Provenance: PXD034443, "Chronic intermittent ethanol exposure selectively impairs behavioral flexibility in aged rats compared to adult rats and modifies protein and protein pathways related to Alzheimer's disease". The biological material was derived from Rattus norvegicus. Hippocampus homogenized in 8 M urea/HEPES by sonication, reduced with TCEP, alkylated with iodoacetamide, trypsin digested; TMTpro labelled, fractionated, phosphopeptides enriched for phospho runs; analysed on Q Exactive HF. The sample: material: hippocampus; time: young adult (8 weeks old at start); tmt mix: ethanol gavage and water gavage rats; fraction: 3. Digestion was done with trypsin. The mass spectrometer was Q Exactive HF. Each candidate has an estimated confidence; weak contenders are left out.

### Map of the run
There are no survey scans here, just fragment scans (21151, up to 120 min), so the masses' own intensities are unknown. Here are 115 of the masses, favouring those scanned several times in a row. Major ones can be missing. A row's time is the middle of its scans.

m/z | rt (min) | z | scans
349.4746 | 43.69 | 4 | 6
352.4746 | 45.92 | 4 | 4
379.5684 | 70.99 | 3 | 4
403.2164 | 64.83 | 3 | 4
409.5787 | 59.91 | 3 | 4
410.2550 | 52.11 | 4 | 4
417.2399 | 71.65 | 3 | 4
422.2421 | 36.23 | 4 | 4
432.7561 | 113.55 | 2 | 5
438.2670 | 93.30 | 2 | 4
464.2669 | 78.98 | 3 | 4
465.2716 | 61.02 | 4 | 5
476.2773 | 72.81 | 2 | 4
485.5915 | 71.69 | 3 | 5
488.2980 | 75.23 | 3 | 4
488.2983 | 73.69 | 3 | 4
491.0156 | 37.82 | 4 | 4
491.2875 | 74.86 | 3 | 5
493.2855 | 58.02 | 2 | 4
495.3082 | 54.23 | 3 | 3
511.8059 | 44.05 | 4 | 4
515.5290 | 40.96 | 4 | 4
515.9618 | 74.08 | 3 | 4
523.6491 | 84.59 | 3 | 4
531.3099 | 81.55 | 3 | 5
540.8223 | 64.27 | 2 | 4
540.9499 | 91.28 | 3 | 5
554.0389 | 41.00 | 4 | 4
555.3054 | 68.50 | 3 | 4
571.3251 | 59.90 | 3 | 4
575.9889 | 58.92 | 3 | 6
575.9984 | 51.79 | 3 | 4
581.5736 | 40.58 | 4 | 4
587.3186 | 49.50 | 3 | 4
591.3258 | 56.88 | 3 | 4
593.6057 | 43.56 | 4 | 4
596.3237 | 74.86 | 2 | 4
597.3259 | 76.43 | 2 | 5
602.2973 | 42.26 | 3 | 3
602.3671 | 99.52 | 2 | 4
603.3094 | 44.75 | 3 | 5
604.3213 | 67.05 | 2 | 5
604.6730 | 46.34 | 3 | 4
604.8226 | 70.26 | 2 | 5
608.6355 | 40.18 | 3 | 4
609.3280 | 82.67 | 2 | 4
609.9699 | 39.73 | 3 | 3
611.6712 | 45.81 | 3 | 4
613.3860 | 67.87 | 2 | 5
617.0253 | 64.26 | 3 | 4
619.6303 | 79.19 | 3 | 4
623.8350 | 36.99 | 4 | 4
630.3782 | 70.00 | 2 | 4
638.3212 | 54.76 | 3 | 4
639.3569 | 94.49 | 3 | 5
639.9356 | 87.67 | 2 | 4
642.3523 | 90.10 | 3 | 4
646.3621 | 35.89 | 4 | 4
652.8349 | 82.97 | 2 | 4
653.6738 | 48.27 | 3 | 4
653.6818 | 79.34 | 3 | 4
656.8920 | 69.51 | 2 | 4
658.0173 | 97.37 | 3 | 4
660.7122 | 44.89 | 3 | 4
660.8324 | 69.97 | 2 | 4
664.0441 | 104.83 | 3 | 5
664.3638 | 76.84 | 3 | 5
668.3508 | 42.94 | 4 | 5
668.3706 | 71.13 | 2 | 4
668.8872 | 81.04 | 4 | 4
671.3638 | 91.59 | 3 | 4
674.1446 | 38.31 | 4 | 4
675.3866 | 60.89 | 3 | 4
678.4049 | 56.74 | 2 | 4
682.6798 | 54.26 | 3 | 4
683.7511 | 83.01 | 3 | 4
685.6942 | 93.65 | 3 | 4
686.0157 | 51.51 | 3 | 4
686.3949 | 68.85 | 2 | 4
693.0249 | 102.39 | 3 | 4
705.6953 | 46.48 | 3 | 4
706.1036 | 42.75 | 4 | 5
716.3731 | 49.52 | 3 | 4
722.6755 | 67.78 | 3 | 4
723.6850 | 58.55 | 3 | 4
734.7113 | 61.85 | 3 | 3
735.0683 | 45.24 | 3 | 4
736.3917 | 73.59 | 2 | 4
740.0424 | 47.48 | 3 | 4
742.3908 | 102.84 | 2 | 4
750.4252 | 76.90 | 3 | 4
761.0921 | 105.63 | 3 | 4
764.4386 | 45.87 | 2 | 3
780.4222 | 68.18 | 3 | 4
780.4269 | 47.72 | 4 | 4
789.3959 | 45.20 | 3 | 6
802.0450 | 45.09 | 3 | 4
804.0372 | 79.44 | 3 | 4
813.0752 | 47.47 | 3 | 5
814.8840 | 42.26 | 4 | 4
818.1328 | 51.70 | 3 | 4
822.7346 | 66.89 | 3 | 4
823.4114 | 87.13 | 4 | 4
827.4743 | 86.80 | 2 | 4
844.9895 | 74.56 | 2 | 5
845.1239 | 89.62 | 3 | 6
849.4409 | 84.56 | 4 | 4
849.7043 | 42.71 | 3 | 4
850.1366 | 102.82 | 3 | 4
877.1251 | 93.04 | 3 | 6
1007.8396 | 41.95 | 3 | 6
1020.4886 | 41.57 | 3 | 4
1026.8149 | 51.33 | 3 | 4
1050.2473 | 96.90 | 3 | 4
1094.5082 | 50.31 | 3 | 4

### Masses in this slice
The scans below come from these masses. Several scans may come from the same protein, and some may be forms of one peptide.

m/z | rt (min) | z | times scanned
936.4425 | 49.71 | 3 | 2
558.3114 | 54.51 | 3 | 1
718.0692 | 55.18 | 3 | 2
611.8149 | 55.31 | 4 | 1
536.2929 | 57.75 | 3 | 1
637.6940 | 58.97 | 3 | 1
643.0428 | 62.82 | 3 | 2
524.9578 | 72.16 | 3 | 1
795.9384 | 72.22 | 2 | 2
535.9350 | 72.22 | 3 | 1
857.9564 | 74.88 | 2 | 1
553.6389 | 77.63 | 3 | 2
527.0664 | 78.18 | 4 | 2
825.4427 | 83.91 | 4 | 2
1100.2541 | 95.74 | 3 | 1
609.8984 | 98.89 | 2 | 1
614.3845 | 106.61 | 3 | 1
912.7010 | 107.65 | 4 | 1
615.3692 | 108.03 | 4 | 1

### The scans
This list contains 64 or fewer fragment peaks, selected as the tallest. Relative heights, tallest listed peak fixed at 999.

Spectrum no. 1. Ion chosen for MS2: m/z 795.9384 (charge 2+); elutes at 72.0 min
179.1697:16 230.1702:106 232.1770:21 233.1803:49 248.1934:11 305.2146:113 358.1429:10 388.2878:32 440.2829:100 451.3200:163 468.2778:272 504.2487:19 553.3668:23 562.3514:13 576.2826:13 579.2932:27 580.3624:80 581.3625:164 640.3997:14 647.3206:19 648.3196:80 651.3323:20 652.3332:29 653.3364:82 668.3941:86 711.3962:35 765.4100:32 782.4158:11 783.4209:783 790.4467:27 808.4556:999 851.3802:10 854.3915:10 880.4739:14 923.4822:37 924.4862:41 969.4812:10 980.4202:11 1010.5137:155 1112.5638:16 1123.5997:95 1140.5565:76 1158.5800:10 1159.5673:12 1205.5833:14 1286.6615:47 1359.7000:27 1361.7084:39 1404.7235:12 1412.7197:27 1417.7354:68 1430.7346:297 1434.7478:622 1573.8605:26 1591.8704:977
Assigned peaks: 451.3200 = y1 +K(tmtpro); 580.3624 = y2 +E; 711.3962 = y3 +M; 808.4556 = y4 +P; 923.4822 = y5 +D; 1010.5137 = y6 +S; 1123.5997 = y7 +L; 468.2778 = b1 +(tmtpro)-Y; 581.3625 = b2 +L; 668.3941 = b3 +S; 783.4209 = b4 +D; 880.4739 = b5 +P; 1140.5565 = b7 +ME; 562.3514 = y2-18; 790.4467 = y4-18; 765.4100 = b4-18; 440.2829 = a1; 553.3668 = a2; 640.3997 = a3; 1112.5638 = a7; 358.1429 = int. PME; 305.2146 = whole tag; 924.4862 = y5+i
Best hit: (tmtpro)-YLSDPMEK(tmtpro)
Match confidence: confident, 99%
Protein: Synaptoporin (Synpr, P22831)

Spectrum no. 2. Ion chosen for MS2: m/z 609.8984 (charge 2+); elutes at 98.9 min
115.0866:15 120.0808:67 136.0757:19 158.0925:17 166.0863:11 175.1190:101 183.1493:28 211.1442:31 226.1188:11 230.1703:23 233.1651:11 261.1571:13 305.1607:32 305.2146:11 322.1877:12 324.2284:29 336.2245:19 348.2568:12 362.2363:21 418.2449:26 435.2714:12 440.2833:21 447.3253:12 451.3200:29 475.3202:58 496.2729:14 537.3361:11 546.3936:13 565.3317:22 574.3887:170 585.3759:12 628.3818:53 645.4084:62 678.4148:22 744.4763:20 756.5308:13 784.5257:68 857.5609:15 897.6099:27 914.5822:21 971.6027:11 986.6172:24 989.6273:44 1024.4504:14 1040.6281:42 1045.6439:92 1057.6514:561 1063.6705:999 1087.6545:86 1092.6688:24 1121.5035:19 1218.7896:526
Assigned peaks: 175.1190 = y1 +R; 322.1877 = y2 +F; 435.2714 = y3 +L; 645.4084 = y5 +PI; 744.4763 = y6 +V; 857.5609 = y7 +L; 362.2363 = b1 +(tmtpro)-G; 475.3202 = b2 +L; 574.3887 = b3 +V; 784.5257 = b5 +PI; 897.6099 = b6 +L; 158.0925 = y1-17; 305.1607 = y2-17; 418.2449 = y3-17; 628.3818 = y5-17; 447.3253 = a2; 546.3936 = a3; 756.5308 = a5; 1218.7896 = p; 324.2284 = int. PIL; 120.0808 = immonium F; 305.2146 = whole tag
Best hit: (tmtpro)-GLVPILFR
Match confidence: confident, 99%
Protein: Mitochondrial nicotinamide adenine dinucleotide transporter SLC25A51 (Slc25a51, Q52KK3)

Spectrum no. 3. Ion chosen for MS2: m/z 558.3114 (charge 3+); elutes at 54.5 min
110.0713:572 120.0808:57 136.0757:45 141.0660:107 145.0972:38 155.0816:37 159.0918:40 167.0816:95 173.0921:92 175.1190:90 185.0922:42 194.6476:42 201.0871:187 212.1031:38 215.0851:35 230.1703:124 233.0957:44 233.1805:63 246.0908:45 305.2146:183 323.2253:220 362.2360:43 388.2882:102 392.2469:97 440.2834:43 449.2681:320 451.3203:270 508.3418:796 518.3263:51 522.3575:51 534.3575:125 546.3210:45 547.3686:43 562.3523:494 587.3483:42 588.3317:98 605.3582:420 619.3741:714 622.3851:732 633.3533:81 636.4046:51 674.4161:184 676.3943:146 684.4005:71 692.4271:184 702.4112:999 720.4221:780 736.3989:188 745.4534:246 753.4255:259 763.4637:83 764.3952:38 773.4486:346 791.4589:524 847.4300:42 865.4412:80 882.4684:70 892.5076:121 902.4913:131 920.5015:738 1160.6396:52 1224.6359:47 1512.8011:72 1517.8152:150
Assigned peaks: 451.3203 = y1 +K(tmtpro); 508.3418 = y2 +G; 622.3851 = y3 +N; 753.4255 = y4 +M; 882.4684 = y5 +E; 392.2469 = b1 +(tmtpro)-S; 449.2681 = b2 +G; 562.3523 = b3 +L; 619.3741 = b4 +G; 720.4221 = b5 +T; 791.4589 = b6 +A; 920.5015 = b7 +E; 605.3582 = y3-17; 736.3989 = y4-17; 865.4412 = y5-17; 702.4112 = b5-18; 773.4486 = b6-18; 902.4913 = b7-18; 534.3575 = a3; 692.4271 = a5; 763.4637 = a6; 892.5076 = a7; 145.0972 = int. TA-28; 155.0816 = int. TA-18; 173.0921 = int. TA; 201.0871 = int. AE; 246.0908 = int. MN; 305.2146 = whole tag
Best hit: (tmtpro)-SGLGTAEMNGK(tmtpro)
Match confidence: confident, 99%
Protein: Influenza virus NS1A binding protein (Predicted), isoform CRA_b (Ivns1abp, A6ICS0)

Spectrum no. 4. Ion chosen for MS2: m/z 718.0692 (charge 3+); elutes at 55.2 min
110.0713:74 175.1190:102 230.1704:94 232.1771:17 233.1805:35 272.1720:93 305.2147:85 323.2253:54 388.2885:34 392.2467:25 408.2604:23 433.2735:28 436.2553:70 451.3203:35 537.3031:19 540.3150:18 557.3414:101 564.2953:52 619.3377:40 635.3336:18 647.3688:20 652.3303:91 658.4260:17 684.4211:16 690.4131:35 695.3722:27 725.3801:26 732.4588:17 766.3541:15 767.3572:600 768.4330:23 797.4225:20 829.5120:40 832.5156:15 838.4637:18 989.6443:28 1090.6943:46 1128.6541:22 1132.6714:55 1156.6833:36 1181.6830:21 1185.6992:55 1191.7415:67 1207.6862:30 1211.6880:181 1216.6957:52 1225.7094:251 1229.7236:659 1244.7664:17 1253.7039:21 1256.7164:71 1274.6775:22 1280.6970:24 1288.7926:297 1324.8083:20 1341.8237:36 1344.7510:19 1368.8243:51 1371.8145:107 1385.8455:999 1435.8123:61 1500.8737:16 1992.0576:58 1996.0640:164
Assigned peaks: 175.1190 = y1 +R; 557.3414 = y5; 989.6443 = y6 +K(tmtpro); 1090.6943 = y7 +T; 1191.7415 = y8 +T; 1288.7926 = y9 +P; 1385.8455 = y10 +P; 1500.8737 = y11 +D; 436.2553 = b1 +(tmtpro)-M; 537.3031 = b2 +T; 652.3303 = b3 +D; 767.3572 = b4 +D; 540.3150 = y5-17; 1368.8243 = y10-17; 684.4211 = y10-18^2; 408.2604 = a1; 732.4588 = int. PTTK(tmtpro); 829.5120 = int. PPTTK(tmtpro); 305.2147 = whole tag
Best hit: (tmtpro)-MTDDPPTTK(tmtpro)PLTAR
Match confidence: confident, 99%
Protein: NADH dehydrogenase [ubiquinone] 1 alpha subcomplex subunit 12 (Ndufa12, F1LXA0)

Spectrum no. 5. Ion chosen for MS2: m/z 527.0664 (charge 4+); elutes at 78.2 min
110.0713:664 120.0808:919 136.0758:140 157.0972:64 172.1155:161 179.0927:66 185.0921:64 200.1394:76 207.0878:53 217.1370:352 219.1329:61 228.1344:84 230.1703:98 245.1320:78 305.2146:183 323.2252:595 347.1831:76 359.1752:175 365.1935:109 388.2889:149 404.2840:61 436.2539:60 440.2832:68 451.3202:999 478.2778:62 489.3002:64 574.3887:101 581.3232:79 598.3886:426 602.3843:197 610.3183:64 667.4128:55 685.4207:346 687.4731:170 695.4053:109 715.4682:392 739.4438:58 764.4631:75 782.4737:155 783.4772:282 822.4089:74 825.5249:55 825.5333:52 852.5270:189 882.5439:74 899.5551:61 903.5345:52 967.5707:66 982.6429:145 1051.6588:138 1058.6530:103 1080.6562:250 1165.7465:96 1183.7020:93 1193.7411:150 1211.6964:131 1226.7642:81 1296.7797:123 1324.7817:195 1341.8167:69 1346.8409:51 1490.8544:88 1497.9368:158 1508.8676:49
Assigned peaks: 451.3202 = y1 +K(tmtpro); 598.3886 = y2 +F; 685.4207 = y3 +S; 782.4737 = y4 +P; 436.2539 = b1 +(tmtpro)-M; 667.4128 = y3-18; 764.4631 = y4-18; 365.1935 = int. NIH; 478.2778 = int. LNIH; 110.0713 = immonium H; 120.0808 = immonium F; 305.2146 = whole tag
Best hit: (tmtpro)-MLNIHPSLLPSFK(tmtpro)
Match confidence: fairly confident, 90%
Protein: Trifunctional purine biosynthetic protein adenosine-3 (Gart, A6JLG8)

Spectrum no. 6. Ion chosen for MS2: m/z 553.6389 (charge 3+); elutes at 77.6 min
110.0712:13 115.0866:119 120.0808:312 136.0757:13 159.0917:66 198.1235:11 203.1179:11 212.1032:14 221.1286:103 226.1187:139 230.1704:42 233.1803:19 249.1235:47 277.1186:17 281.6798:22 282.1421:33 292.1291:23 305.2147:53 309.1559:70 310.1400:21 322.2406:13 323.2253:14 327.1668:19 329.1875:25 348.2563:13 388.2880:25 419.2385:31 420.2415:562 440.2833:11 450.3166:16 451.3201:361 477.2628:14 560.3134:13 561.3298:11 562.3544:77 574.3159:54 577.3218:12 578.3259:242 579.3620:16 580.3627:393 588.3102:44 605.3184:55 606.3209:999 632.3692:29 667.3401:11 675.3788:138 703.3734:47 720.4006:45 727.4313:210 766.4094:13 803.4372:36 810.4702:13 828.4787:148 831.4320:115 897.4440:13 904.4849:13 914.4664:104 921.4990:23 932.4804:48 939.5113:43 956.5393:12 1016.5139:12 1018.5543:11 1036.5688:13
Assigned peaks: 451.3201 = y1 +K(tmtpro); 580.3627 = y2 +E; 727.4313 = y3 +F; 828.4787 = y4 +T; 956.5393 = y5 +Q; 420.2415 = b1 +(tmtpro)-D; 606.3209 = b2 +W; 703.3734 = b3 +P; 831.4320 = b4 +Q; 932.4804 = b5 +T; 562.3544 = y2-18; 281.6798 = y2-18^2; 810.4702 = y4-18; 939.5113 = y5-17; 1036.5688 = y6-17; 588.3102 = b2-18; 914.4664 = b5-18; 578.3259 = a2; 675.3788 = a3; 803.4372 = a4; 904.4849 = a5; 198.1235 = int. PQ-28; 221.1286 = int. TF-28; 226.1187 = int. PQ; 249.1235 = int. TF; 277.1186 = int. FE; 309.1559 = int. PQT-18; 327.1668 = int. PQT; 120.0808 = immonium F; 159.0917 = immonium W; 305.2147 = whole tag
Best hit: (tmtpro)-DWPQTFEK(tmtpro)
Match confidence: confident, 99%
Protein: Trafficking protein particle complex subunit 9 (Trappc9, E9PU02)

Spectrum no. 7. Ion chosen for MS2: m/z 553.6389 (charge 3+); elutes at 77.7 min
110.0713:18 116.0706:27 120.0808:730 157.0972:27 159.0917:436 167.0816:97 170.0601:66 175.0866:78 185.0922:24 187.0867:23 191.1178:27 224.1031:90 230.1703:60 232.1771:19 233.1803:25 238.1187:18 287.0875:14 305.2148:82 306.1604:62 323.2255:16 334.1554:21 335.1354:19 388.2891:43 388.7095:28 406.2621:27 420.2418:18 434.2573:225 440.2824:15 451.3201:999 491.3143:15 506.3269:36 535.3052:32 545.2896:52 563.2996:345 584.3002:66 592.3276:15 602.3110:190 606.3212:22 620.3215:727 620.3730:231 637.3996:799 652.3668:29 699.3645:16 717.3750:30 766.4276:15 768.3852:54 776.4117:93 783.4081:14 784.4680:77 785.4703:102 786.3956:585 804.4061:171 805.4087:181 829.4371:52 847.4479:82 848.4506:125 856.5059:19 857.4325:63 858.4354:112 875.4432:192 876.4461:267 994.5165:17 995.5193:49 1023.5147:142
Assigned peaks: 451.3201 = y1 +K(tmtpro); 637.3996 = y2 +W; 784.4680 = y3 +F; 434.2573 = b1 +(tmtpro)-E; 563.2996 = b2 +E; 620.3215 = b3 +G; 717.3750 = b4 +P; 804.4061 = b5 +S; 875.4432 = b6 +A; 620.3730 = y2-17; 545.2896 = b2-18; 602.3110 = b3-18; 699.3645 = b4-18; 786.3956 = b5-18; 857.4325 = b6-18; 406.2621 = a1; 535.3052 = a2; 592.3276 = a3; 776.4117 = a5; 847.4479 = a6; 157.0972 = int. PS-28; 167.0816 = int. PS-18; 185.0922 = int. PS; 306.1604 = int. FW-28; 334.1554 = int. FW; 120.0808 = immonium F; 159.0917 = immonium W; 305.2148 = whole tag
Best hit: (tmtpro)-EEGPSAFWK(tmtpro)
Match confidence: confident, 99%
Protein: Electrogenic aspartate/glutamate antiporter SLC25A12, mitochondrial (Slc25a12, F1LX07)

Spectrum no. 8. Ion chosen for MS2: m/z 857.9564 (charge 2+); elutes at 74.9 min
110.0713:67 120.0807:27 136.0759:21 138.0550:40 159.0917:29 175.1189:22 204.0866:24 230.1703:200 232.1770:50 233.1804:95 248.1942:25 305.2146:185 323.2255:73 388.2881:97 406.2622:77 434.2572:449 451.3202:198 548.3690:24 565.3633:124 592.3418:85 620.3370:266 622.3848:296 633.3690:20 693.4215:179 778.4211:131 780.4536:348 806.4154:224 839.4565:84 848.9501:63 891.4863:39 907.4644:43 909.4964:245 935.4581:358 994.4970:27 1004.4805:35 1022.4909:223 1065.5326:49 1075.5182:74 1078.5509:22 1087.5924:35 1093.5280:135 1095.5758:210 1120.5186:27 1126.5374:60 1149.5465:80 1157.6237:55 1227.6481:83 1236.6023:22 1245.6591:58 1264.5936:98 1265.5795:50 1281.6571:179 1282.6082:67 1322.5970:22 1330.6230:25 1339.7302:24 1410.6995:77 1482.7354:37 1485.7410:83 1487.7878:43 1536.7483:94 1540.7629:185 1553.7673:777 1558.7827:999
Assigned peaks: 451.3202 = y1 +K(tmtpro); 565.3633 = y2 +N; 622.3848 = y3 +G; 693.4215 = y4 +A; 780.4536 = y5 +S; 909.4964 = y6 +E; 1095.5758 = y7 +W; 1281.6571 = y8 +W; 434.2572 = b1 +(tmtpro)-E; 620.3370 = b2 +W; 806.4154 = b3 +W; 935.4581 = b4 +E; 1022.4909 = b5 +S; 1093.5280 = b6 +A; 1264.5936 = b8 +GN; 891.4863 = y6-18; 1078.5509 = y7-17; 1004.4805 = b5-18; 1075.5182 = b6-18; 406.2622 = a1; 592.3418 = a2; 778.4211 = a3; 907.4644 = a4; 994.4970 = a5; 1065.5326 = a6; 1236.6023 = a8; 848.9501 = p-18^2; 159.0917 = immonium W; 305.2146 = whole tag
Best hit: (tmtpro)-EWWESAGNK(tmtpro)
Match confidence: confident, 99%
Protein: ARFGEF family member 3 (Arfgef3, A0A8I5ZMK5)

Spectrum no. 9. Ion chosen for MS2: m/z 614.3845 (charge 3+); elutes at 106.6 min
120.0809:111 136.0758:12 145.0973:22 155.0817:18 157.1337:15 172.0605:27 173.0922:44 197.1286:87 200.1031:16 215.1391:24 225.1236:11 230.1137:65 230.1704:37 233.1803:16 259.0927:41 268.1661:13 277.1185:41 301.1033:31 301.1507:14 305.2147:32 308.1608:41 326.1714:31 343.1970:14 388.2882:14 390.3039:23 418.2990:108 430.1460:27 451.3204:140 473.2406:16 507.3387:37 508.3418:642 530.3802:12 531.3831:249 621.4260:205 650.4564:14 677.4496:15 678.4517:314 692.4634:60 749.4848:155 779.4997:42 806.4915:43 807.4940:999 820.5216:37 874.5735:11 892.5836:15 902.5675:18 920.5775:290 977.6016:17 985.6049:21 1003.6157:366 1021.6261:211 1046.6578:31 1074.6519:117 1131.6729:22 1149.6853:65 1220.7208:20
Assigned peaks: 451.3204 = y1 +K(tmtpro); 508.3418 = y2 +G; 621.4260 = y3 +L; 692.4634 = y4 +A; 749.4848 = y5 +G; 820.5216 = y6 +A; 418.2990 = b1 +(tmtpro)-I; 531.3831 = b2 +L; 678.4517 = b3 +F; 807.4940 = b4 +E; 920.5775 = b5 +I; 1021.6261 = b6 +T; 1149.6853 = b8 +AG; 1220.7208 = b9 +A; 902.5675 = b5-18; 1003.6157 = b6-18; 1074.6519 = b7-18; 1131.6729 = b8-18; 390.3039 = a1; 650.4564 = a3; 779.4997 = a4; 892.5836 = a5; 145.0973 = int. TA-28; 155.0817 = int. TA-18; 173.0922 = int. TA; 197.1286 = int. IT-18; 200.1031 = int. AGA; 215.1391 = int. IT; 230.1137 = int. TAG; 277.1185 = int. FE; 301.1507 = int. TAGA; 343.1970 = int. ITAG; 120.0809 = immonium F; 305.2147 = whole tag
Best hit: (tmtpro)-ILFEITAGALGK(tmtpro)
Match confidence: confident, 99%
Protein: Charged multivesicular body protein 3 (Chmp3, Q8CGS4)

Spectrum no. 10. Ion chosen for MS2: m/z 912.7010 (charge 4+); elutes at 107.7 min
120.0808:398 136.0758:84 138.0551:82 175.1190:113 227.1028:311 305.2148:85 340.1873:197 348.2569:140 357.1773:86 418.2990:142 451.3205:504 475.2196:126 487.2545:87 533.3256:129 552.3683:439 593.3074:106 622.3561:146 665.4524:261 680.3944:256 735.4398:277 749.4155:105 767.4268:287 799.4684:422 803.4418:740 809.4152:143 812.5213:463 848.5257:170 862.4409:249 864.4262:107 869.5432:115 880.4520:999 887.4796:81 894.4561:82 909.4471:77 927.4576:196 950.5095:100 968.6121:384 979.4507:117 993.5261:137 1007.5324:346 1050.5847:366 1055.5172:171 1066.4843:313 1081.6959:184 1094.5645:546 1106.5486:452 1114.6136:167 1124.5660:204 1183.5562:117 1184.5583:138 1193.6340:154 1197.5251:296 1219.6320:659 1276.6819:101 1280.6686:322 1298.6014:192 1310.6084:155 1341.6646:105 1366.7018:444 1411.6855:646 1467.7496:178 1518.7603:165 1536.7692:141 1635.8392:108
Assigned peaks: 175.1190 = y1 +R; 593.3074 = y5; 803.4418 = y7 +PL; 950.5095 = y8 +F; 1007.5324 = y9 +G; 1094.5645 = y10 +S; 1193.6340 = y11 +V; 1280.6686 = y12 +S; 418.2990 = b1 +(tmtpro)-L; 533.3256 = b2 +D; 680.3944 = b3 +F; 767.4268 = b4 +S; 927.4576 = b5 +C(cam); 1055.5172 = b6 +Q; 1184.5583 = b7 +E; 1298.6014 = b8 +N; 1411.6855 = b9 +L; 749.4155 = b4-18; 909.4471 = b5-18; 357.1773 = int. ENL; 120.0808 = immonium F; 305.2148 = whole tag
Best hit: (tmtpro)-LDFSC(cam)QENLLQDLSDDGISVSGFPLSSPFR
Match confidence: confident, 99%
Protein: Trafficking protein particle complex subunit 9 (Trappc9, E9PU02)

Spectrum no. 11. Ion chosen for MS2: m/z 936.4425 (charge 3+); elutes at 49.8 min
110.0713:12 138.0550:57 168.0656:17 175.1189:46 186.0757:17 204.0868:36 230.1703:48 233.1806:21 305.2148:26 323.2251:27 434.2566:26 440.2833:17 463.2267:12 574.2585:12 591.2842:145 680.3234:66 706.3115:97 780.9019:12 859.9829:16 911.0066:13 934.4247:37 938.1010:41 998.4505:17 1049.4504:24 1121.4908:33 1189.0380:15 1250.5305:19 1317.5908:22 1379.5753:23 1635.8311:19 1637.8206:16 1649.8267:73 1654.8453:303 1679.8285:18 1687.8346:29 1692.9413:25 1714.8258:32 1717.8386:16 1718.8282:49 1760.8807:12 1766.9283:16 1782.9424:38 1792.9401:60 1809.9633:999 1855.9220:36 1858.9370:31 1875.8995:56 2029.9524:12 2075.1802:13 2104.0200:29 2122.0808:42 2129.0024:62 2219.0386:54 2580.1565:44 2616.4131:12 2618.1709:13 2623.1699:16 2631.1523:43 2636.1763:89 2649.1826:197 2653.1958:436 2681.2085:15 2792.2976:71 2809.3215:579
Assigned peaks: 175.1189 = y1 +R; 463.2267 = y4 +SSN; 591.2842 = y5 +Q; 706.3115 = y6 +D; 934.4247 = y8 +LD; 1049.4504 = y9 +D; 434.2566 = b1 +(tmtpro)-E; 680.3234 = b3 +MD; 1687.8346 = b9; 574.2585 = y5-17; 305.2148 = whole tag
Best hit: (tmtpro)-EMDTSEK(tmtpro)EEADLDDQSSNR
Match confidence: fairly confident, 90%
Protein: Protein phosphatase 1 regulatory subunit (Ppp1r12b, A6ICC9)

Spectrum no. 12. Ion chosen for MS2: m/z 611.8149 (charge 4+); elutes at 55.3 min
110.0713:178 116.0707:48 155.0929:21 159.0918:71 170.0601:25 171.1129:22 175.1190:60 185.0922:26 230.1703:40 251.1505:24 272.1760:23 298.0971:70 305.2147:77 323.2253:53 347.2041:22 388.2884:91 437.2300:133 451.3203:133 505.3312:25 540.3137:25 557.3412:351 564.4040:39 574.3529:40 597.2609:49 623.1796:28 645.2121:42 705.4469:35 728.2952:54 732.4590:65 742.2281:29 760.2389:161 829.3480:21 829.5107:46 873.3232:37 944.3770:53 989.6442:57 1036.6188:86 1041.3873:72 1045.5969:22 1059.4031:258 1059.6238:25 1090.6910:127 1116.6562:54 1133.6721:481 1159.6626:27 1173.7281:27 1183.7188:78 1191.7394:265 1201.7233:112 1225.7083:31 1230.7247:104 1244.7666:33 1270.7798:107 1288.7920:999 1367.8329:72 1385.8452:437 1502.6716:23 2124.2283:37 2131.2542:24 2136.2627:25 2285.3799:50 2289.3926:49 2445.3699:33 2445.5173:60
Compared with scan 4, the neutral mass is about 292.04 Da heavier. Shared peaks include scan 4's y1, y5, y6, y7, y8, y9 and y10. Shifted by that mass: scan 4's b1 to 728.2952 (b5 here), b2 to 829.3480 (b6 here), b3 to 944.3770 (b7 here), b4 to 1059.4031 (b8 here).
Assigned peaks: 175.1190 = y1 +R; 347.2041 = y3 +TA; 557.3412 = y5 +PL; 989.6442 = y6 +K(tmtpro); 1090.6910 = y7 +T; 1191.7394 = y8 +T; 1288.7920 = y9 +P; 1385.8452 = y10 +P; 437.2300 = b3 +WLH; 597.2609 = b4 +C(cam); 728.2952 = b5 +M; 829.3480 = b6 +T; 944.3770 = b7 +D; 1059.4031 = b8 +D; 540.3137 = y5-17; 1173.7281 = y8-18; 1270.7798 = y9-18; 1367.8329 = y10-18; 1041.3873 = b8-18; 272.1760 = a2; 251.1505 = int. LH; 298.0971 = int. HC(cam); 732.4590 = int. PTTK(tmtpro); 829.5107 = int. PPTTK(tmtpro); 110.0713 = immonium H; 159.0918 = immonium W; 305.2147 = whole tag
Best hit: WLHC(cam)MTDDPPTTK(tmtpro)PLTAR
Match confidence: confident, 99%
Protein: NADH dehydrogenase [ubiquinone] 1 alpha subcomplex subunit 12 (Ndufa12, F1LXA0)

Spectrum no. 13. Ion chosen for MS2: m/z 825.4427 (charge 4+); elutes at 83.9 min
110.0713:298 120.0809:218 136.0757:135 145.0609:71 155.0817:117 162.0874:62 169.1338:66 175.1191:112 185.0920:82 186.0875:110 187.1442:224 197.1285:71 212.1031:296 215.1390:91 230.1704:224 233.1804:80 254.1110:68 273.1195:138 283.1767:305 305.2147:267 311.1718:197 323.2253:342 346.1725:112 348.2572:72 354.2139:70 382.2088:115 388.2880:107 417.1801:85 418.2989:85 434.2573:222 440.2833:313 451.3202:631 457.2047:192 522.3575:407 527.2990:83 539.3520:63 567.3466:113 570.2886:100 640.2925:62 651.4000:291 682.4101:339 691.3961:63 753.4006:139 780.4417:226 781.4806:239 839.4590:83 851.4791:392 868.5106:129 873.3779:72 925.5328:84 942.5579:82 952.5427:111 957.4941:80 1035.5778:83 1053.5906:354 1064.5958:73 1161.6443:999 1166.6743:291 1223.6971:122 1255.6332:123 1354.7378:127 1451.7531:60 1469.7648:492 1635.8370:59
Assigned peaks: 451.3202 = y1 +K(tmtpro); 522.3575 = y2 +A; 651.4000 = y3 +E; 780.4417 = y4 +E; 851.4791 = y5 +A; 1064.5958 = y8 +GGV; 1161.6443 = y9 +P; 682.4101 = b3 +(tmtpro)-TIY; 781.4806 = b4 +V; 868.5106 = b5 +S; 925.5328 = b6 +G; 1053.5906 = b7 +Q; 1166.6743 = b8 +I; 1223.6971 = b9 +G; 1354.7378 = b10 +M; 1469.7648 = b11 +D; 382.2088 = y4-17^2; 1035.5778 = b7-18; 1451.7531 = b11-18; 1635.8370 = b13-18; 145.0609 = int. SG; 155.0817 = int. PG; 169.1338 = int. VP-28; 185.0920 = int. PS; 186.0875 = int. GQ; 197.1285 = int. VP; 212.1031 = int. PGG; 273.1195 = int. SGQ; 311.1718 = int. VPGG; 417.1801 = int. IGMD; 457.2047 = int. PSSGQ; 570.2886 = int. PSSGQL; 136.0757 = immonium Y; 305.2147 = whole tag
Best hit: (tmtpro)-TIYVSGQIGMDPSSGQLVPGGVAEEAK(tmtpro)
Match confidence: confident, 99%
Protein: 2-iminobutanoate/2-iminopropanoate deaminase (Rida, P52759)

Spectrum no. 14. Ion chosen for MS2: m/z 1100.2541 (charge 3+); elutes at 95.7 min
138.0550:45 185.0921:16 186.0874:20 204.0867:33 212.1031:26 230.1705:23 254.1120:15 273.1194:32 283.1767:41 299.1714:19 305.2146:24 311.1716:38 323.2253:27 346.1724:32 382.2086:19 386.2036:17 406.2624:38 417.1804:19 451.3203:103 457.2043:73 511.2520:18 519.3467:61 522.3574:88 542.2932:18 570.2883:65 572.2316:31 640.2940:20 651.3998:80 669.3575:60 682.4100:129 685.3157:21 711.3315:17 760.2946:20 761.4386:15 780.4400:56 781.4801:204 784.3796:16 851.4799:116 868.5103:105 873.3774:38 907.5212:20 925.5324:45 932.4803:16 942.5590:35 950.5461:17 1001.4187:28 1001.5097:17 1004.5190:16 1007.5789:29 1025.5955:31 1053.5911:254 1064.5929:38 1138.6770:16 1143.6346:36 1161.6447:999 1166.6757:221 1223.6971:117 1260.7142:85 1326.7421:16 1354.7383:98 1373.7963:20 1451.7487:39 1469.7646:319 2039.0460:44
Same neutral mass as scan 13, in a different charge state, but 12 min later. Recurring here: that scan's b11, y1, y2, y3, y4, y5, y8 and y9.
Assigned peaks: 451.3203 = y1 +K(tmtpro); 522.3574 = y2 +A; 651.3998 = y3 +E; 780.4400 = y4 +E; 851.4799 = y5 +A; 950.5461 = y6 +V; 1007.5789 = y7 +G; 1064.5929 = y8 +G; 1161.6447 = y9 +P; 1260.7142 = y10 +V; 1373.7963 = y11 +L; 406.2624 = b1 +(tmtpro)-T; 519.3467 = b2 +I; 682.4100 = b3 +Y; 781.4801 = b4 +V; 868.5103 = b5 +S; 925.5324 = b6 +G; 1053.5911 = b7 +Q; 1166.6757 = b8 +I; 1223.6971 = b9 +G; 1354.7383 = b10 +M; 1469.7646 = b11 +D; 2039.0460 = b17; 382.2086 = y4-17^2; 1143.6346 = y9-18; 907.5212 = b6-18; 1451.7487 = b11-18; 1025.5955 = a7; 1138.6770 = a8; 1326.7421 = a10; 185.0921 = int. PS; 186.0874 = int. GQ; 212.1031 = int. PGG; 273.1194 = int. SGQ; 299.1714 = int. GQI; 311.1716 = int. VPGG; 386.2036 = int. SGQI; 417.1804 = int. IGMD; 457.2043 = int. PSSGQ; 511.2520 = int. PGGVAE; 570.2883 = int. PSSGQL; 305.2146 = whole tag
Best hit: (tmtpro)-TIYVSGQIGMDPSSGQLVPGGVAEEAK(tmtpro)
Match confidence: confident, 99%
Protein: 2-iminobutanoate/2-iminopropanoate deaminase (Rida, P52759)

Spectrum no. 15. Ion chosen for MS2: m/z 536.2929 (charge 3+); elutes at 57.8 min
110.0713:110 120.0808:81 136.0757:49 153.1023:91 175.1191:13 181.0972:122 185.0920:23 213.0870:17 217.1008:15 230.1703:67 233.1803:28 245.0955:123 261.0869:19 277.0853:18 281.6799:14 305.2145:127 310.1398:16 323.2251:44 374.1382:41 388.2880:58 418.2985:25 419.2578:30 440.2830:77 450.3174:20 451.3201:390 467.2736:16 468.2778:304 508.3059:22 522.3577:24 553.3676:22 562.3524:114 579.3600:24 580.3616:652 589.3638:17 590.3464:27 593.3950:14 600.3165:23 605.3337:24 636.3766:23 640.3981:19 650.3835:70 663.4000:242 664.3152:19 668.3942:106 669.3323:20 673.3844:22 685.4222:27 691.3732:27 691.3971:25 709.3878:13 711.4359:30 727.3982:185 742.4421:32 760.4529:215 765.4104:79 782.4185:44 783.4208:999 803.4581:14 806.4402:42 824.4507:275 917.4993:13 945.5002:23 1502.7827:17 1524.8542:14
Against scan 1, this peptide measures about 15.99 Da heavier. Recurring here: that scan's b1, b3, b4, y1 and y2. Shifted by that mass: that scan's y3 to 727.3982, y4 to 824.4507.
Assigned peaks: 451.3201 = y1 +K(tmtpro); 580.3616 = y2 +E; 727.3982 = y3 +M(ox); 824.4507 = y4 +P; 468.2778 = b1 +(tmtpro)-Y; 668.3942 = b3 +LS; 783.4208 = b4 +D; 562.3524 = y2-18; 281.6799 = y2-18^2; 663.4000 = y3-64; 709.3878 = y3-18; 760.4529 = y4-64; 806.4402 = y4-18; 650.3835 = b3-18; 765.4104 = b4-18; 440.2830 = a1; 553.3676 = a2; 640.3981 = a3; 185.0920 = int. DP-28; 213.0870 = int. DP; 217.1008 = int. PM(ox)-28; 245.0955 = int. PM(ox); 277.0853 = int. M(ox)E; 374.1382 = int. PM(ox)E; 136.0757 = immonium Y; 305.2145 = whole tag
Best hit: (tmtpro)-YLSDPM(ox)EK(tmtpro)
Match confidence: confident, 99%
Protein: Synaptoporin (Synpr, P22831)

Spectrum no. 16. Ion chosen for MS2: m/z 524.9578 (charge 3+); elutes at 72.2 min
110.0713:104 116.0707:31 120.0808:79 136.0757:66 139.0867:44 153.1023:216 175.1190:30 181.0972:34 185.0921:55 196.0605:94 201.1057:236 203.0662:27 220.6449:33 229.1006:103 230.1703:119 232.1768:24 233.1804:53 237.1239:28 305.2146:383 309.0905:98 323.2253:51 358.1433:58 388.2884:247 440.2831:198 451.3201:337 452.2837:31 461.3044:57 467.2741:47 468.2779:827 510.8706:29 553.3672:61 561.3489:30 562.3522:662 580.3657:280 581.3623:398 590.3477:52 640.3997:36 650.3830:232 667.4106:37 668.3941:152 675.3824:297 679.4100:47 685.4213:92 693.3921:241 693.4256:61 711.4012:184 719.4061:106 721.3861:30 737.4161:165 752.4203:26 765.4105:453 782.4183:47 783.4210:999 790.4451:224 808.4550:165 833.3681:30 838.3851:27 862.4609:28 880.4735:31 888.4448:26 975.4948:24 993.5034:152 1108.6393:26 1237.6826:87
Assigned peaks: 451.3201 = y1 +K(tmtpro); 562.3522 = y2 +E(-h2o); 693.3921 = y3 +M; 790.4451 = y4 +P; 468.2779 = b1 +(tmtpro)-Y; 581.3623 = b2 +L; 668.3941 = b3 +S; 783.4210 = b4 +D; 880.4735 = b5 +P; 675.3824 = y3-18; 888.4448 = y5-17; 650.3830 = b3-18; 765.4105 = b4-18; 862.4609 = b5-18; 993.5034 = b6-18; 440.2831 = a1; 553.3672 = a2; 640.3997 = a3; 201.1057 = int. PM-28; 203.0662 = int. SD; 229.1006 = int. PM; 136.0757 = immonium Y; 305.2146 = whole tag
Best hit: (tmtpro)-YLSDPME(-h2o)K(tmtpro)
Match confidence: doubtful, 35%
Not ruled out: (tmtpro)-YLSD(-h2o)PMEK(tmtpro), doubtful, 35%
Protein: Synaptoporin (Synpr, P22831), if the peptide is right

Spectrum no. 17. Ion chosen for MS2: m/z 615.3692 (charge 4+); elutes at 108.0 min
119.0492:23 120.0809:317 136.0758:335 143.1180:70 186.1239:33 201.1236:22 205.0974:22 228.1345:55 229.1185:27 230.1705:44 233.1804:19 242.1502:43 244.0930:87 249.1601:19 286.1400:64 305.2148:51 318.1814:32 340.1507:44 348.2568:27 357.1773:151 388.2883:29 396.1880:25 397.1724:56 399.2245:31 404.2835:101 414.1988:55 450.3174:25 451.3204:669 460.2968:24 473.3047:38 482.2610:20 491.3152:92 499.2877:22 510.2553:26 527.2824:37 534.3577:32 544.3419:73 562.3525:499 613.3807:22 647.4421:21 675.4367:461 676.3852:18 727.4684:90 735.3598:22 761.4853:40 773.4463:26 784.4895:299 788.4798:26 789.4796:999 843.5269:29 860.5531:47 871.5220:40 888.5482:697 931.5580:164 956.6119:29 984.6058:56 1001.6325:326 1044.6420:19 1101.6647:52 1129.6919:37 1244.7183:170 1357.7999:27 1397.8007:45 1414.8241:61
Assigned peaks: 451.3204 = y1 +K(tmtpro); 727.4684 = y3 +LY; 784.4895 = y4 +G; 931.5580 = y5 +F; 1044.6420 = y6 +L; 1101.6647 = y7 +G; 404.2835 = b1 +(tmtpro)-V; 491.3152 = b2 +S; 562.3525 = b3 +A; 675.4367 = b4 +L; 789.4796 = b5 +N; 888.5482 = b6 +V; 1001.6325 = b7 +L; 1129.6919 = b8 +Q; 1244.7183 = b9 +D; 1357.7999 = b10 +L; 1414.8241 = b11 +G; 473.3047 = b2-18; 544.3419 = b3-18; 871.5220 = b6-17; 984.6058 = b7-17; 1397.8007 = b11-17; 534.3577 = a3; 647.4421 = a4; 761.4853 = a5; 860.5531 = a6; 201.1236 = int. DL-28; 205.0974 = int. FG; 228.1345 = int. LN; 229.1185 = int. DL; 242.1502 = int. LQ; 244.0930 = int. QD; 286.1400 = int. DLG; 318.1814 = int. GLF; 357.1773 = int. LQD; 399.2245 = int. DLGL; 414.1988 = int. QDLG; 120.0809 = immonium F; 136.0758 = immonium Y; 305.2148 = whole tag
Best hit: (tmtpro)-VSALNVLQDLGLFGLYK(tmtpro)
Match confidence: confident, 99%
Protein: Electrogenic aspartate/glutamate antiporter SLC25A12, mitochondrial (Slc25a12, F1LX07)

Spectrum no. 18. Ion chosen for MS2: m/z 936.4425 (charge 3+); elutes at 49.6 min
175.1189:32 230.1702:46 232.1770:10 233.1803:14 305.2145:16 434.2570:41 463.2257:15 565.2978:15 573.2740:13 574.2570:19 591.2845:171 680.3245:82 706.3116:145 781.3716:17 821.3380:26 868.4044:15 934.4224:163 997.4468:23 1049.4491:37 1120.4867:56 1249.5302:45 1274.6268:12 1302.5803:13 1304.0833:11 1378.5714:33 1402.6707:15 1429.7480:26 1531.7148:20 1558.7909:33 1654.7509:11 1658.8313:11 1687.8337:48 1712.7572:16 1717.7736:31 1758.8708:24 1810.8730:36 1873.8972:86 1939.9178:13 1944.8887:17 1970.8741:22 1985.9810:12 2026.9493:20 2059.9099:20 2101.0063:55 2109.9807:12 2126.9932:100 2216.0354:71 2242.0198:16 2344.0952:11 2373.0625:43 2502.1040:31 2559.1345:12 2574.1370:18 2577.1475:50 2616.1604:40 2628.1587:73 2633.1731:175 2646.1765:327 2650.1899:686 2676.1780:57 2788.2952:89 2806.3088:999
Same precursor as scan 11 and at about the same time. Shared peaks include scan 11's b3, b9, y1, y4, y5, y6, y8 and y9.
Assigned peaks: 175.1189 = y1 +R; 463.2257 = y4 +SSN; 591.2845 = y5 +Q; 706.3116 = y6 +D; 821.3380 = y7 +D; 934.4224 = y8 +L; 1049.4491 = y9 +D; 1120.4867 = y10 +A; 1249.5302 = y11 +E; 1378.5714 = y12 +E; 1810.8730 = y13 +K(tmtpro); 1939.9178 = y14 +E; 2026.9493 = y15 +S; 434.2570 = b1 +(tmtpro)-E; 565.2978 = b2 +M; 680.3245 = b3 +D; 781.3716 = b4 +T; 868.4044 = b5 +S; 997.4468 = b6 +E; 1429.7480 = b7 +K(tmtpro); 1558.7909 = b8 +E; 1687.8337 = b9 +E; 1758.8708 = b10 +A; 1873.8972 = b11 +D; 573.2740 = y5-18; 574.2570 = y5-17; 2109.9807 = y16-18; 2616.1604 = b18-17; 305.2145 = whole tag
Best hit: (tmtpro)-EMDTSEK(tmtpro)EEADLDDQSSNR
Match confidence: confident, 99%
Protein: Protein phosphatase 1 regulatory subunit (Ppp1r12b, A6ICC9)

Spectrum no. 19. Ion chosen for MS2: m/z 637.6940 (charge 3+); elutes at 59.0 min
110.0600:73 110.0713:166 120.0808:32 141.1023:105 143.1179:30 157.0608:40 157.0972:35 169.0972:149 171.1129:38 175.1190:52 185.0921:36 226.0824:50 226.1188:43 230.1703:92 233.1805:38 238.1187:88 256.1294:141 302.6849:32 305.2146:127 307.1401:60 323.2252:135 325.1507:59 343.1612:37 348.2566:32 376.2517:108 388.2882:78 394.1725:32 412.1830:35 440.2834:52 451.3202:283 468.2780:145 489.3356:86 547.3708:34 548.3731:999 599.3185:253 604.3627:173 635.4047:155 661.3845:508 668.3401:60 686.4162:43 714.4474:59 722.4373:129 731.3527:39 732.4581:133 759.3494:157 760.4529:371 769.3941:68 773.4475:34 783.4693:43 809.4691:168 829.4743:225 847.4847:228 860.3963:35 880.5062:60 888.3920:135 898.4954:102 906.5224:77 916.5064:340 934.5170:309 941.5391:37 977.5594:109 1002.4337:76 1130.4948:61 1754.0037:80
Assigned peaks: 451.3202 = y1 +K(tmtpro); 548.3731 = y2 +P; 635.4047 = y3 +S; 722.4373 = y4 +S; 809.4691 = y5 +S; 880.5062 = y6 +A; 977.5594 = y7 +P; 376.2517 = b1 +(tmtpro)-A; 489.3356 = b2 +L; 604.3627 = b3 +N(deam); 661.3845 = b4 +G; 760.4529 = b5 +V; 847.4847 = b6 +S; 934.5170 = b7 +S; 829.4743 = b6-18; 916.5064 = b7-18; 348.2566 = a1; 732.4581 = a5; 906.5224 = a7; 141.1023 = int. PA-28; 157.0972 = int. GV; 169.0972 = int. PA; 185.0921 = int. SP; 238.1187 = int. SPA-18; 256.1294 = int. SPA; 343.1612 = int. SSPA; 305.2146 = whole tag
Best hit: (tmtpro)-ALN(deam)GVSSPASSSPK(tmtpro)
Match confidence: confident, 99%
Protein: Protein phosphatase 1 regulatory subunit (Ppp1r12c, A0A0G2K4R1)

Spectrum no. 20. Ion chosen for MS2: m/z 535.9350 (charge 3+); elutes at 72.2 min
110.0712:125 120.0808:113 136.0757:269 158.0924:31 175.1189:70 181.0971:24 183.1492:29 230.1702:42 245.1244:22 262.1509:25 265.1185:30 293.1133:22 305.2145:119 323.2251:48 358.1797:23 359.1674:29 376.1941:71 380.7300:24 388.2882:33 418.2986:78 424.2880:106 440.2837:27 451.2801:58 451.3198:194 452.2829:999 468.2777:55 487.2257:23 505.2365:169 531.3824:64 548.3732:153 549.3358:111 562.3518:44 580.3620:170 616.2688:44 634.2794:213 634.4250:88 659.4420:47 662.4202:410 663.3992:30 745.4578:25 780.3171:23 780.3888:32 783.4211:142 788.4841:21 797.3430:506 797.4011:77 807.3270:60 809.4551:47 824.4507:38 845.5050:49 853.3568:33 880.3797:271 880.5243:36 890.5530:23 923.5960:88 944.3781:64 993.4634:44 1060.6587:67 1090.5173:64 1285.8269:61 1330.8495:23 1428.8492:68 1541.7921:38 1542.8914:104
Assigned peaks: 175.1189 = y1 +R; 262.1509 = y2 +S; 376.1941 = y3 +N; 505.2365 = y4 +E; 634.2794 = y5 +E; 797.3430 = y6 +Y; 944.3781 = y7 +M(ox); 452.2829 = b1 +(tmtpro)-F; 549.3358 = b2 +P; 662.4202 = b3 +L; 809.4551 = b4 +M(ox); 158.0924 = y1-17; 245.1244 = y2-17; 358.1797 = y3-18; 359.1674 = y3-17; 487.2257 = y4-18; 616.2688 = y5-18; 780.3171 = y6-17; 880.3797 = y7-64; 993.4634 = y8-64; 1090.5173 = y9-64; 745.4578 = b4-64; 424.2880 = a1; 634.4250 = a3; 265.1185 = int. YE-28; 293.1133 = int. YE; 120.0808 = immonium F; 136.0757 = immonium Y; 305.2145 = whole tag
Best hit: (tmtpro)-FPLM(ox)YEENSR
Match confidence: confident, 99%
Protein: Secretogranin-2 (Scg2, P10362)

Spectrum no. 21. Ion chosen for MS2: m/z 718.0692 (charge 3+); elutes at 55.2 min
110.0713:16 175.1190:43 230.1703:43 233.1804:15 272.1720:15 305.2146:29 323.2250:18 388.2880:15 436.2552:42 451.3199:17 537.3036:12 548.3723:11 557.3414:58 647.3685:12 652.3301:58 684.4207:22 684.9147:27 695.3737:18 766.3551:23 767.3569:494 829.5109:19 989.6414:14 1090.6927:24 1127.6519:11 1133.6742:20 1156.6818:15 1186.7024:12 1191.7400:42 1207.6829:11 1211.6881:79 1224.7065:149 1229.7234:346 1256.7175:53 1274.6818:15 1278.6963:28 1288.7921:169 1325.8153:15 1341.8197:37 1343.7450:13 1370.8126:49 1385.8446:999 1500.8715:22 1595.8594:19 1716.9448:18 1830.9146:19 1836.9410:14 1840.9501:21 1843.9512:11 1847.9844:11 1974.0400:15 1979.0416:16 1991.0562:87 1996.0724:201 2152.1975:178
Same precursor as scan 4 and at about the same time. The peaks in common include that scan's y1, y5, y6, y7, y8, y9, y10 and y11.
Assigned peaks: 175.1190 = y1 +R; 557.3414 = y5; 989.6414 = y6 +K(tmtpro); 1090.6927 = y7 +T; 1191.7400 = y8 +T; 1288.7921 = y9 +P; 1385.8446 = y10 +P; 1500.8715 = y11 +D; 1716.9448 = y13 +TD; 436.2552 = b1 +(tmtpro)-M; 537.3036 = b2 +T; 652.3301 = b3 +D; 767.3569 = b4 +D; 1595.8594 = b9; 684.4207 = y10-18^2; 684.9147 = y10-17^2; 2152.1975 = p; 829.5109 = int. PPTTK(tmtpro); 305.2146 = whole tag
Best hit: (tmtpro)-MTDDPPTTK(tmtpro)PLTAR
Match confidence: confident, 99%
Protein: NADH dehydrogenase [ubiquinone] 1 alpha subcomplex subunit 12 (Ndufa12, F1LXA0)

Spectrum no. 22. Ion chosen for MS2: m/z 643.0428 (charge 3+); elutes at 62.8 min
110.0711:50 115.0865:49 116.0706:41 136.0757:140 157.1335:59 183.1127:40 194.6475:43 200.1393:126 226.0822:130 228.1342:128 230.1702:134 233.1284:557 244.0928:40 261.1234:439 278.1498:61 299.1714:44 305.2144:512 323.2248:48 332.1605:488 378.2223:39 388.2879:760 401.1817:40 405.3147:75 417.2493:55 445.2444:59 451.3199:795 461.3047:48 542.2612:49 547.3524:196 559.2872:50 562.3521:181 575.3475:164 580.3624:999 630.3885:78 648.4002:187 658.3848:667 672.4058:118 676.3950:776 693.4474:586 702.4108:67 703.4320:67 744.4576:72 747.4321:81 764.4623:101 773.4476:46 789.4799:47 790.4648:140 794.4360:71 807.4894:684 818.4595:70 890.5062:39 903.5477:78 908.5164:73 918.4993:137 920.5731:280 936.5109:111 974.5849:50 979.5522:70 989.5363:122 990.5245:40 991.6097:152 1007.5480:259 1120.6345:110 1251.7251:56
Assigned peaks: 451.3199 = y1 +K(tmtpro); 580.3624 = y2 +E; 693.4474 = y3 +L; 807.4894 = y4 +N; 920.5731 = y5 +L; 991.6097 = y6 +A; 1251.7251 = y8 +PY; 244.0928 = b2 +EN; 676.3950 = b3 +K(tmtpro); 773.4476 = b4 +P; 936.5109 = b5 +Y; 1007.5480 = b6 +A; 1120.6345 = b7 +L; 562.3521 = y2-18; 789.4799 = y4-18; 790.4648 = y4-17; 903.5477 = y5-17; 974.5849 = y6-17; 226.0822 = b2-18; 658.3848 = b3-18; 378.2223 = b4-18^2; 918.4993 = b5-18; 989.5363 = b6-18; 990.5245 = b6-17; 648.4002 = a3; 908.5164 = a5; 979.5522 = a6; 200.1393 = int. LN-28; 228.1342 = int. LN; 233.1284 = int. PY-28; 261.1234 = int. PY; 299.1714 = int. ALN; 332.1605 = int. PYA; 445.2444 = int. PYAL; 547.3524 = int. NK(tmtpro); 559.2872 = int. PYALN; 764.4623 = int. K(tmtpro)PYA; 136.0757 = immonium Y; 305.2144 = whole tag
Best hit: ENK(tmtpro)PYALNLEK(tmtpro)
Match confidence: confident, 99%
Protein: Secretogranin-2 (Scg2, P10362)

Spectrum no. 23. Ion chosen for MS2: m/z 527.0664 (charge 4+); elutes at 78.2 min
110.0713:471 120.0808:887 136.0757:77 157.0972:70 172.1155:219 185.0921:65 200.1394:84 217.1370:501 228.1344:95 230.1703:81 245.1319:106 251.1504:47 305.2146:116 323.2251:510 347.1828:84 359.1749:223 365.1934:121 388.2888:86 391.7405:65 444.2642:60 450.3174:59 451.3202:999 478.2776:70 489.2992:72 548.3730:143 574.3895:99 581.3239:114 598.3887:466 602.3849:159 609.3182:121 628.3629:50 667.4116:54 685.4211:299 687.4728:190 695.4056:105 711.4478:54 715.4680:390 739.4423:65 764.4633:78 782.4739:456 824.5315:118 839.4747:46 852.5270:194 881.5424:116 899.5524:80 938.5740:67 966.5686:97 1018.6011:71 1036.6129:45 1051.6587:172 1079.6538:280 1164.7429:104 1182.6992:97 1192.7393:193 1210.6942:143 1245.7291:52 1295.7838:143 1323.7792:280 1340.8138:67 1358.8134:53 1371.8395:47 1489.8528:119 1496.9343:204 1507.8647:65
The same precursor as scan 5 and at about the same time. Recurring here: scan 5's y1, y2, y3 and y4.
Assigned peaks: 451.3202 = y1 +K(tmtpro); 598.3887 = y2 +F; 685.4211 = y3 +S; 782.4739 = y4 +P; 391.7405 = y4^2; 1210.6942 = b8; 1323.7792 = b9 +L; 1507.8647 = b11 +PS; 667.4116 = y3-18; 764.4633 = y4-18; 1489.8528 = b11-18; 1182.6992 = a8; 1295.7838 = a9; 157.0972 = int. PS-28; 185.0921 = int. PS; 200.1394 = int. LN-28; 228.1344 = int. LN; 251.1504 = int. IH; 365.1934 = int. NIH; 478.2776 = int. LNIH; 110.0713 = immonium H; 120.0808 = immonium F; 305.2146 = whole tag
Best hit: (tmtpro)-MLNIHPSLLPSFK(tmtpro)
Match confidence: confident, 99%
Protein: Trifunctional purine biosynthetic protein adenosine-3 (Gart, A6JLG8)

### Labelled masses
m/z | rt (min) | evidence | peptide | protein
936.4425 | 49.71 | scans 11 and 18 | (tmtpro)-EMDTSEK(tmtpro)EEADLDDQSSNR | Ppp1r12b
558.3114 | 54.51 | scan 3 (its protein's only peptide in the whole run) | (tmtpro)-SGLGTAEMNGK(tmtpro) | Ivns1abp (rests on one peptide)
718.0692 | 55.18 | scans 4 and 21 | (tmtpro)-MTDDPPTTK(tmtpro)PLTAR | Ndufa12
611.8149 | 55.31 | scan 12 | WLHC(cam)MTDDPPTTK(tmtpro)PLTAR | Ndufa12
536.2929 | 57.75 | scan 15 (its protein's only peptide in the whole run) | (tmtpro)-YLSDPM(ox)EK(tmtpro) | Synpr (rests on one peptide)
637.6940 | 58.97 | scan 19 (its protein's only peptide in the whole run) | (tmtpro)-ALN(deam)GVSSPASSSPK(tmtpro) | Ppp1r12c (rests on one peptide)
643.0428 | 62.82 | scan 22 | ENK(tmtpro)PYALNLEK(tmtpro) | Scg2
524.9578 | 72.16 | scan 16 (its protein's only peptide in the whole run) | (tmtpro)-YLSDPME(-h2o)K(tmtpro) (only a guess) | Synpr, if the peptide is right (rests on one peptide)
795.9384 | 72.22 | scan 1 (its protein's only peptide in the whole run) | (tmtpro)-YLSDPMEK(tmtpro) | Synpr (rests on one peptide)
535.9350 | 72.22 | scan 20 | (tmtpro)-FPLM(ox)YEENSR | Scg2
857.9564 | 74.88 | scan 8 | (tmtpro)-EWWESAGNK(tmtpro) | Arfgef3
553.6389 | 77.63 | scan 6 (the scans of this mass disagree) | (tmtpro)-DWPQTFEK(tmtpro) | Trappc9
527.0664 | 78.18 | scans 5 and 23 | (tmtpro)-MLNIHPSLLPSFK(tmtpro) | Gart
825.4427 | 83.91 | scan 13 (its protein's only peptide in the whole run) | (tmtpro)-TIYVSGQIGMDPSSGQLVPGGVAEEAK(tmtpro) | Rida (rests on one peptide)
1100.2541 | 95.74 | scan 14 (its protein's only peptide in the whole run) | (tmtpro)-TIYVSGQIGMDPSSGQLVPGGVAEEAK(tmtpro) | Rida (rests on one peptide)
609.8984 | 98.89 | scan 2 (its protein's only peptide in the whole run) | (tmtpro)-GLVPILFR | Slc25a51 (rests on one peptide)
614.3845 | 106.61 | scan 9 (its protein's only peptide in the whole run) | (tmtpro)-ILFEITAGALGK(tmtpro) | Chmp3 (rests on one peptide)
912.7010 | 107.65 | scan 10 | (tmtpro)-LDFSC(cam)QENLLQDLSDDGISVSGFPLSSPFR | Trappc9
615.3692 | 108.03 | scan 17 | (tmtpro)-VSALNVLQDLGLFGLYK(tmtpro) | Slc25a12

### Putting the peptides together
- Scans 4, 12 and 21: 2 peptides of NADH dehydrogenase [ubiquinone] 1 alpha subcomplex subunit 12 (Ndufa12, F1LXA0). These scans cover residues 93-110 of its 149 residues.
- Scans 6 and 10: 2 peptides of Trafficking protein particle complex subunit 9 (Trappc9, E9PU02). These scans cover residues 91-98 and 787-816 of its 1139 residues.
- Scans 7 and 17: 2 peptides of Electrogenic aspartate/glutamate antiporter SLC25A12, mitochondrial (Slc25a12, F1LX07). These scans cover residues 465-481 and 569-577 of its 676 residues.
- Scans 20 and 22: 2 peptides of Secretogranin-2 (Scg2, P10362). These scans cover residues 133-143 and 168-177 of its 619 residues.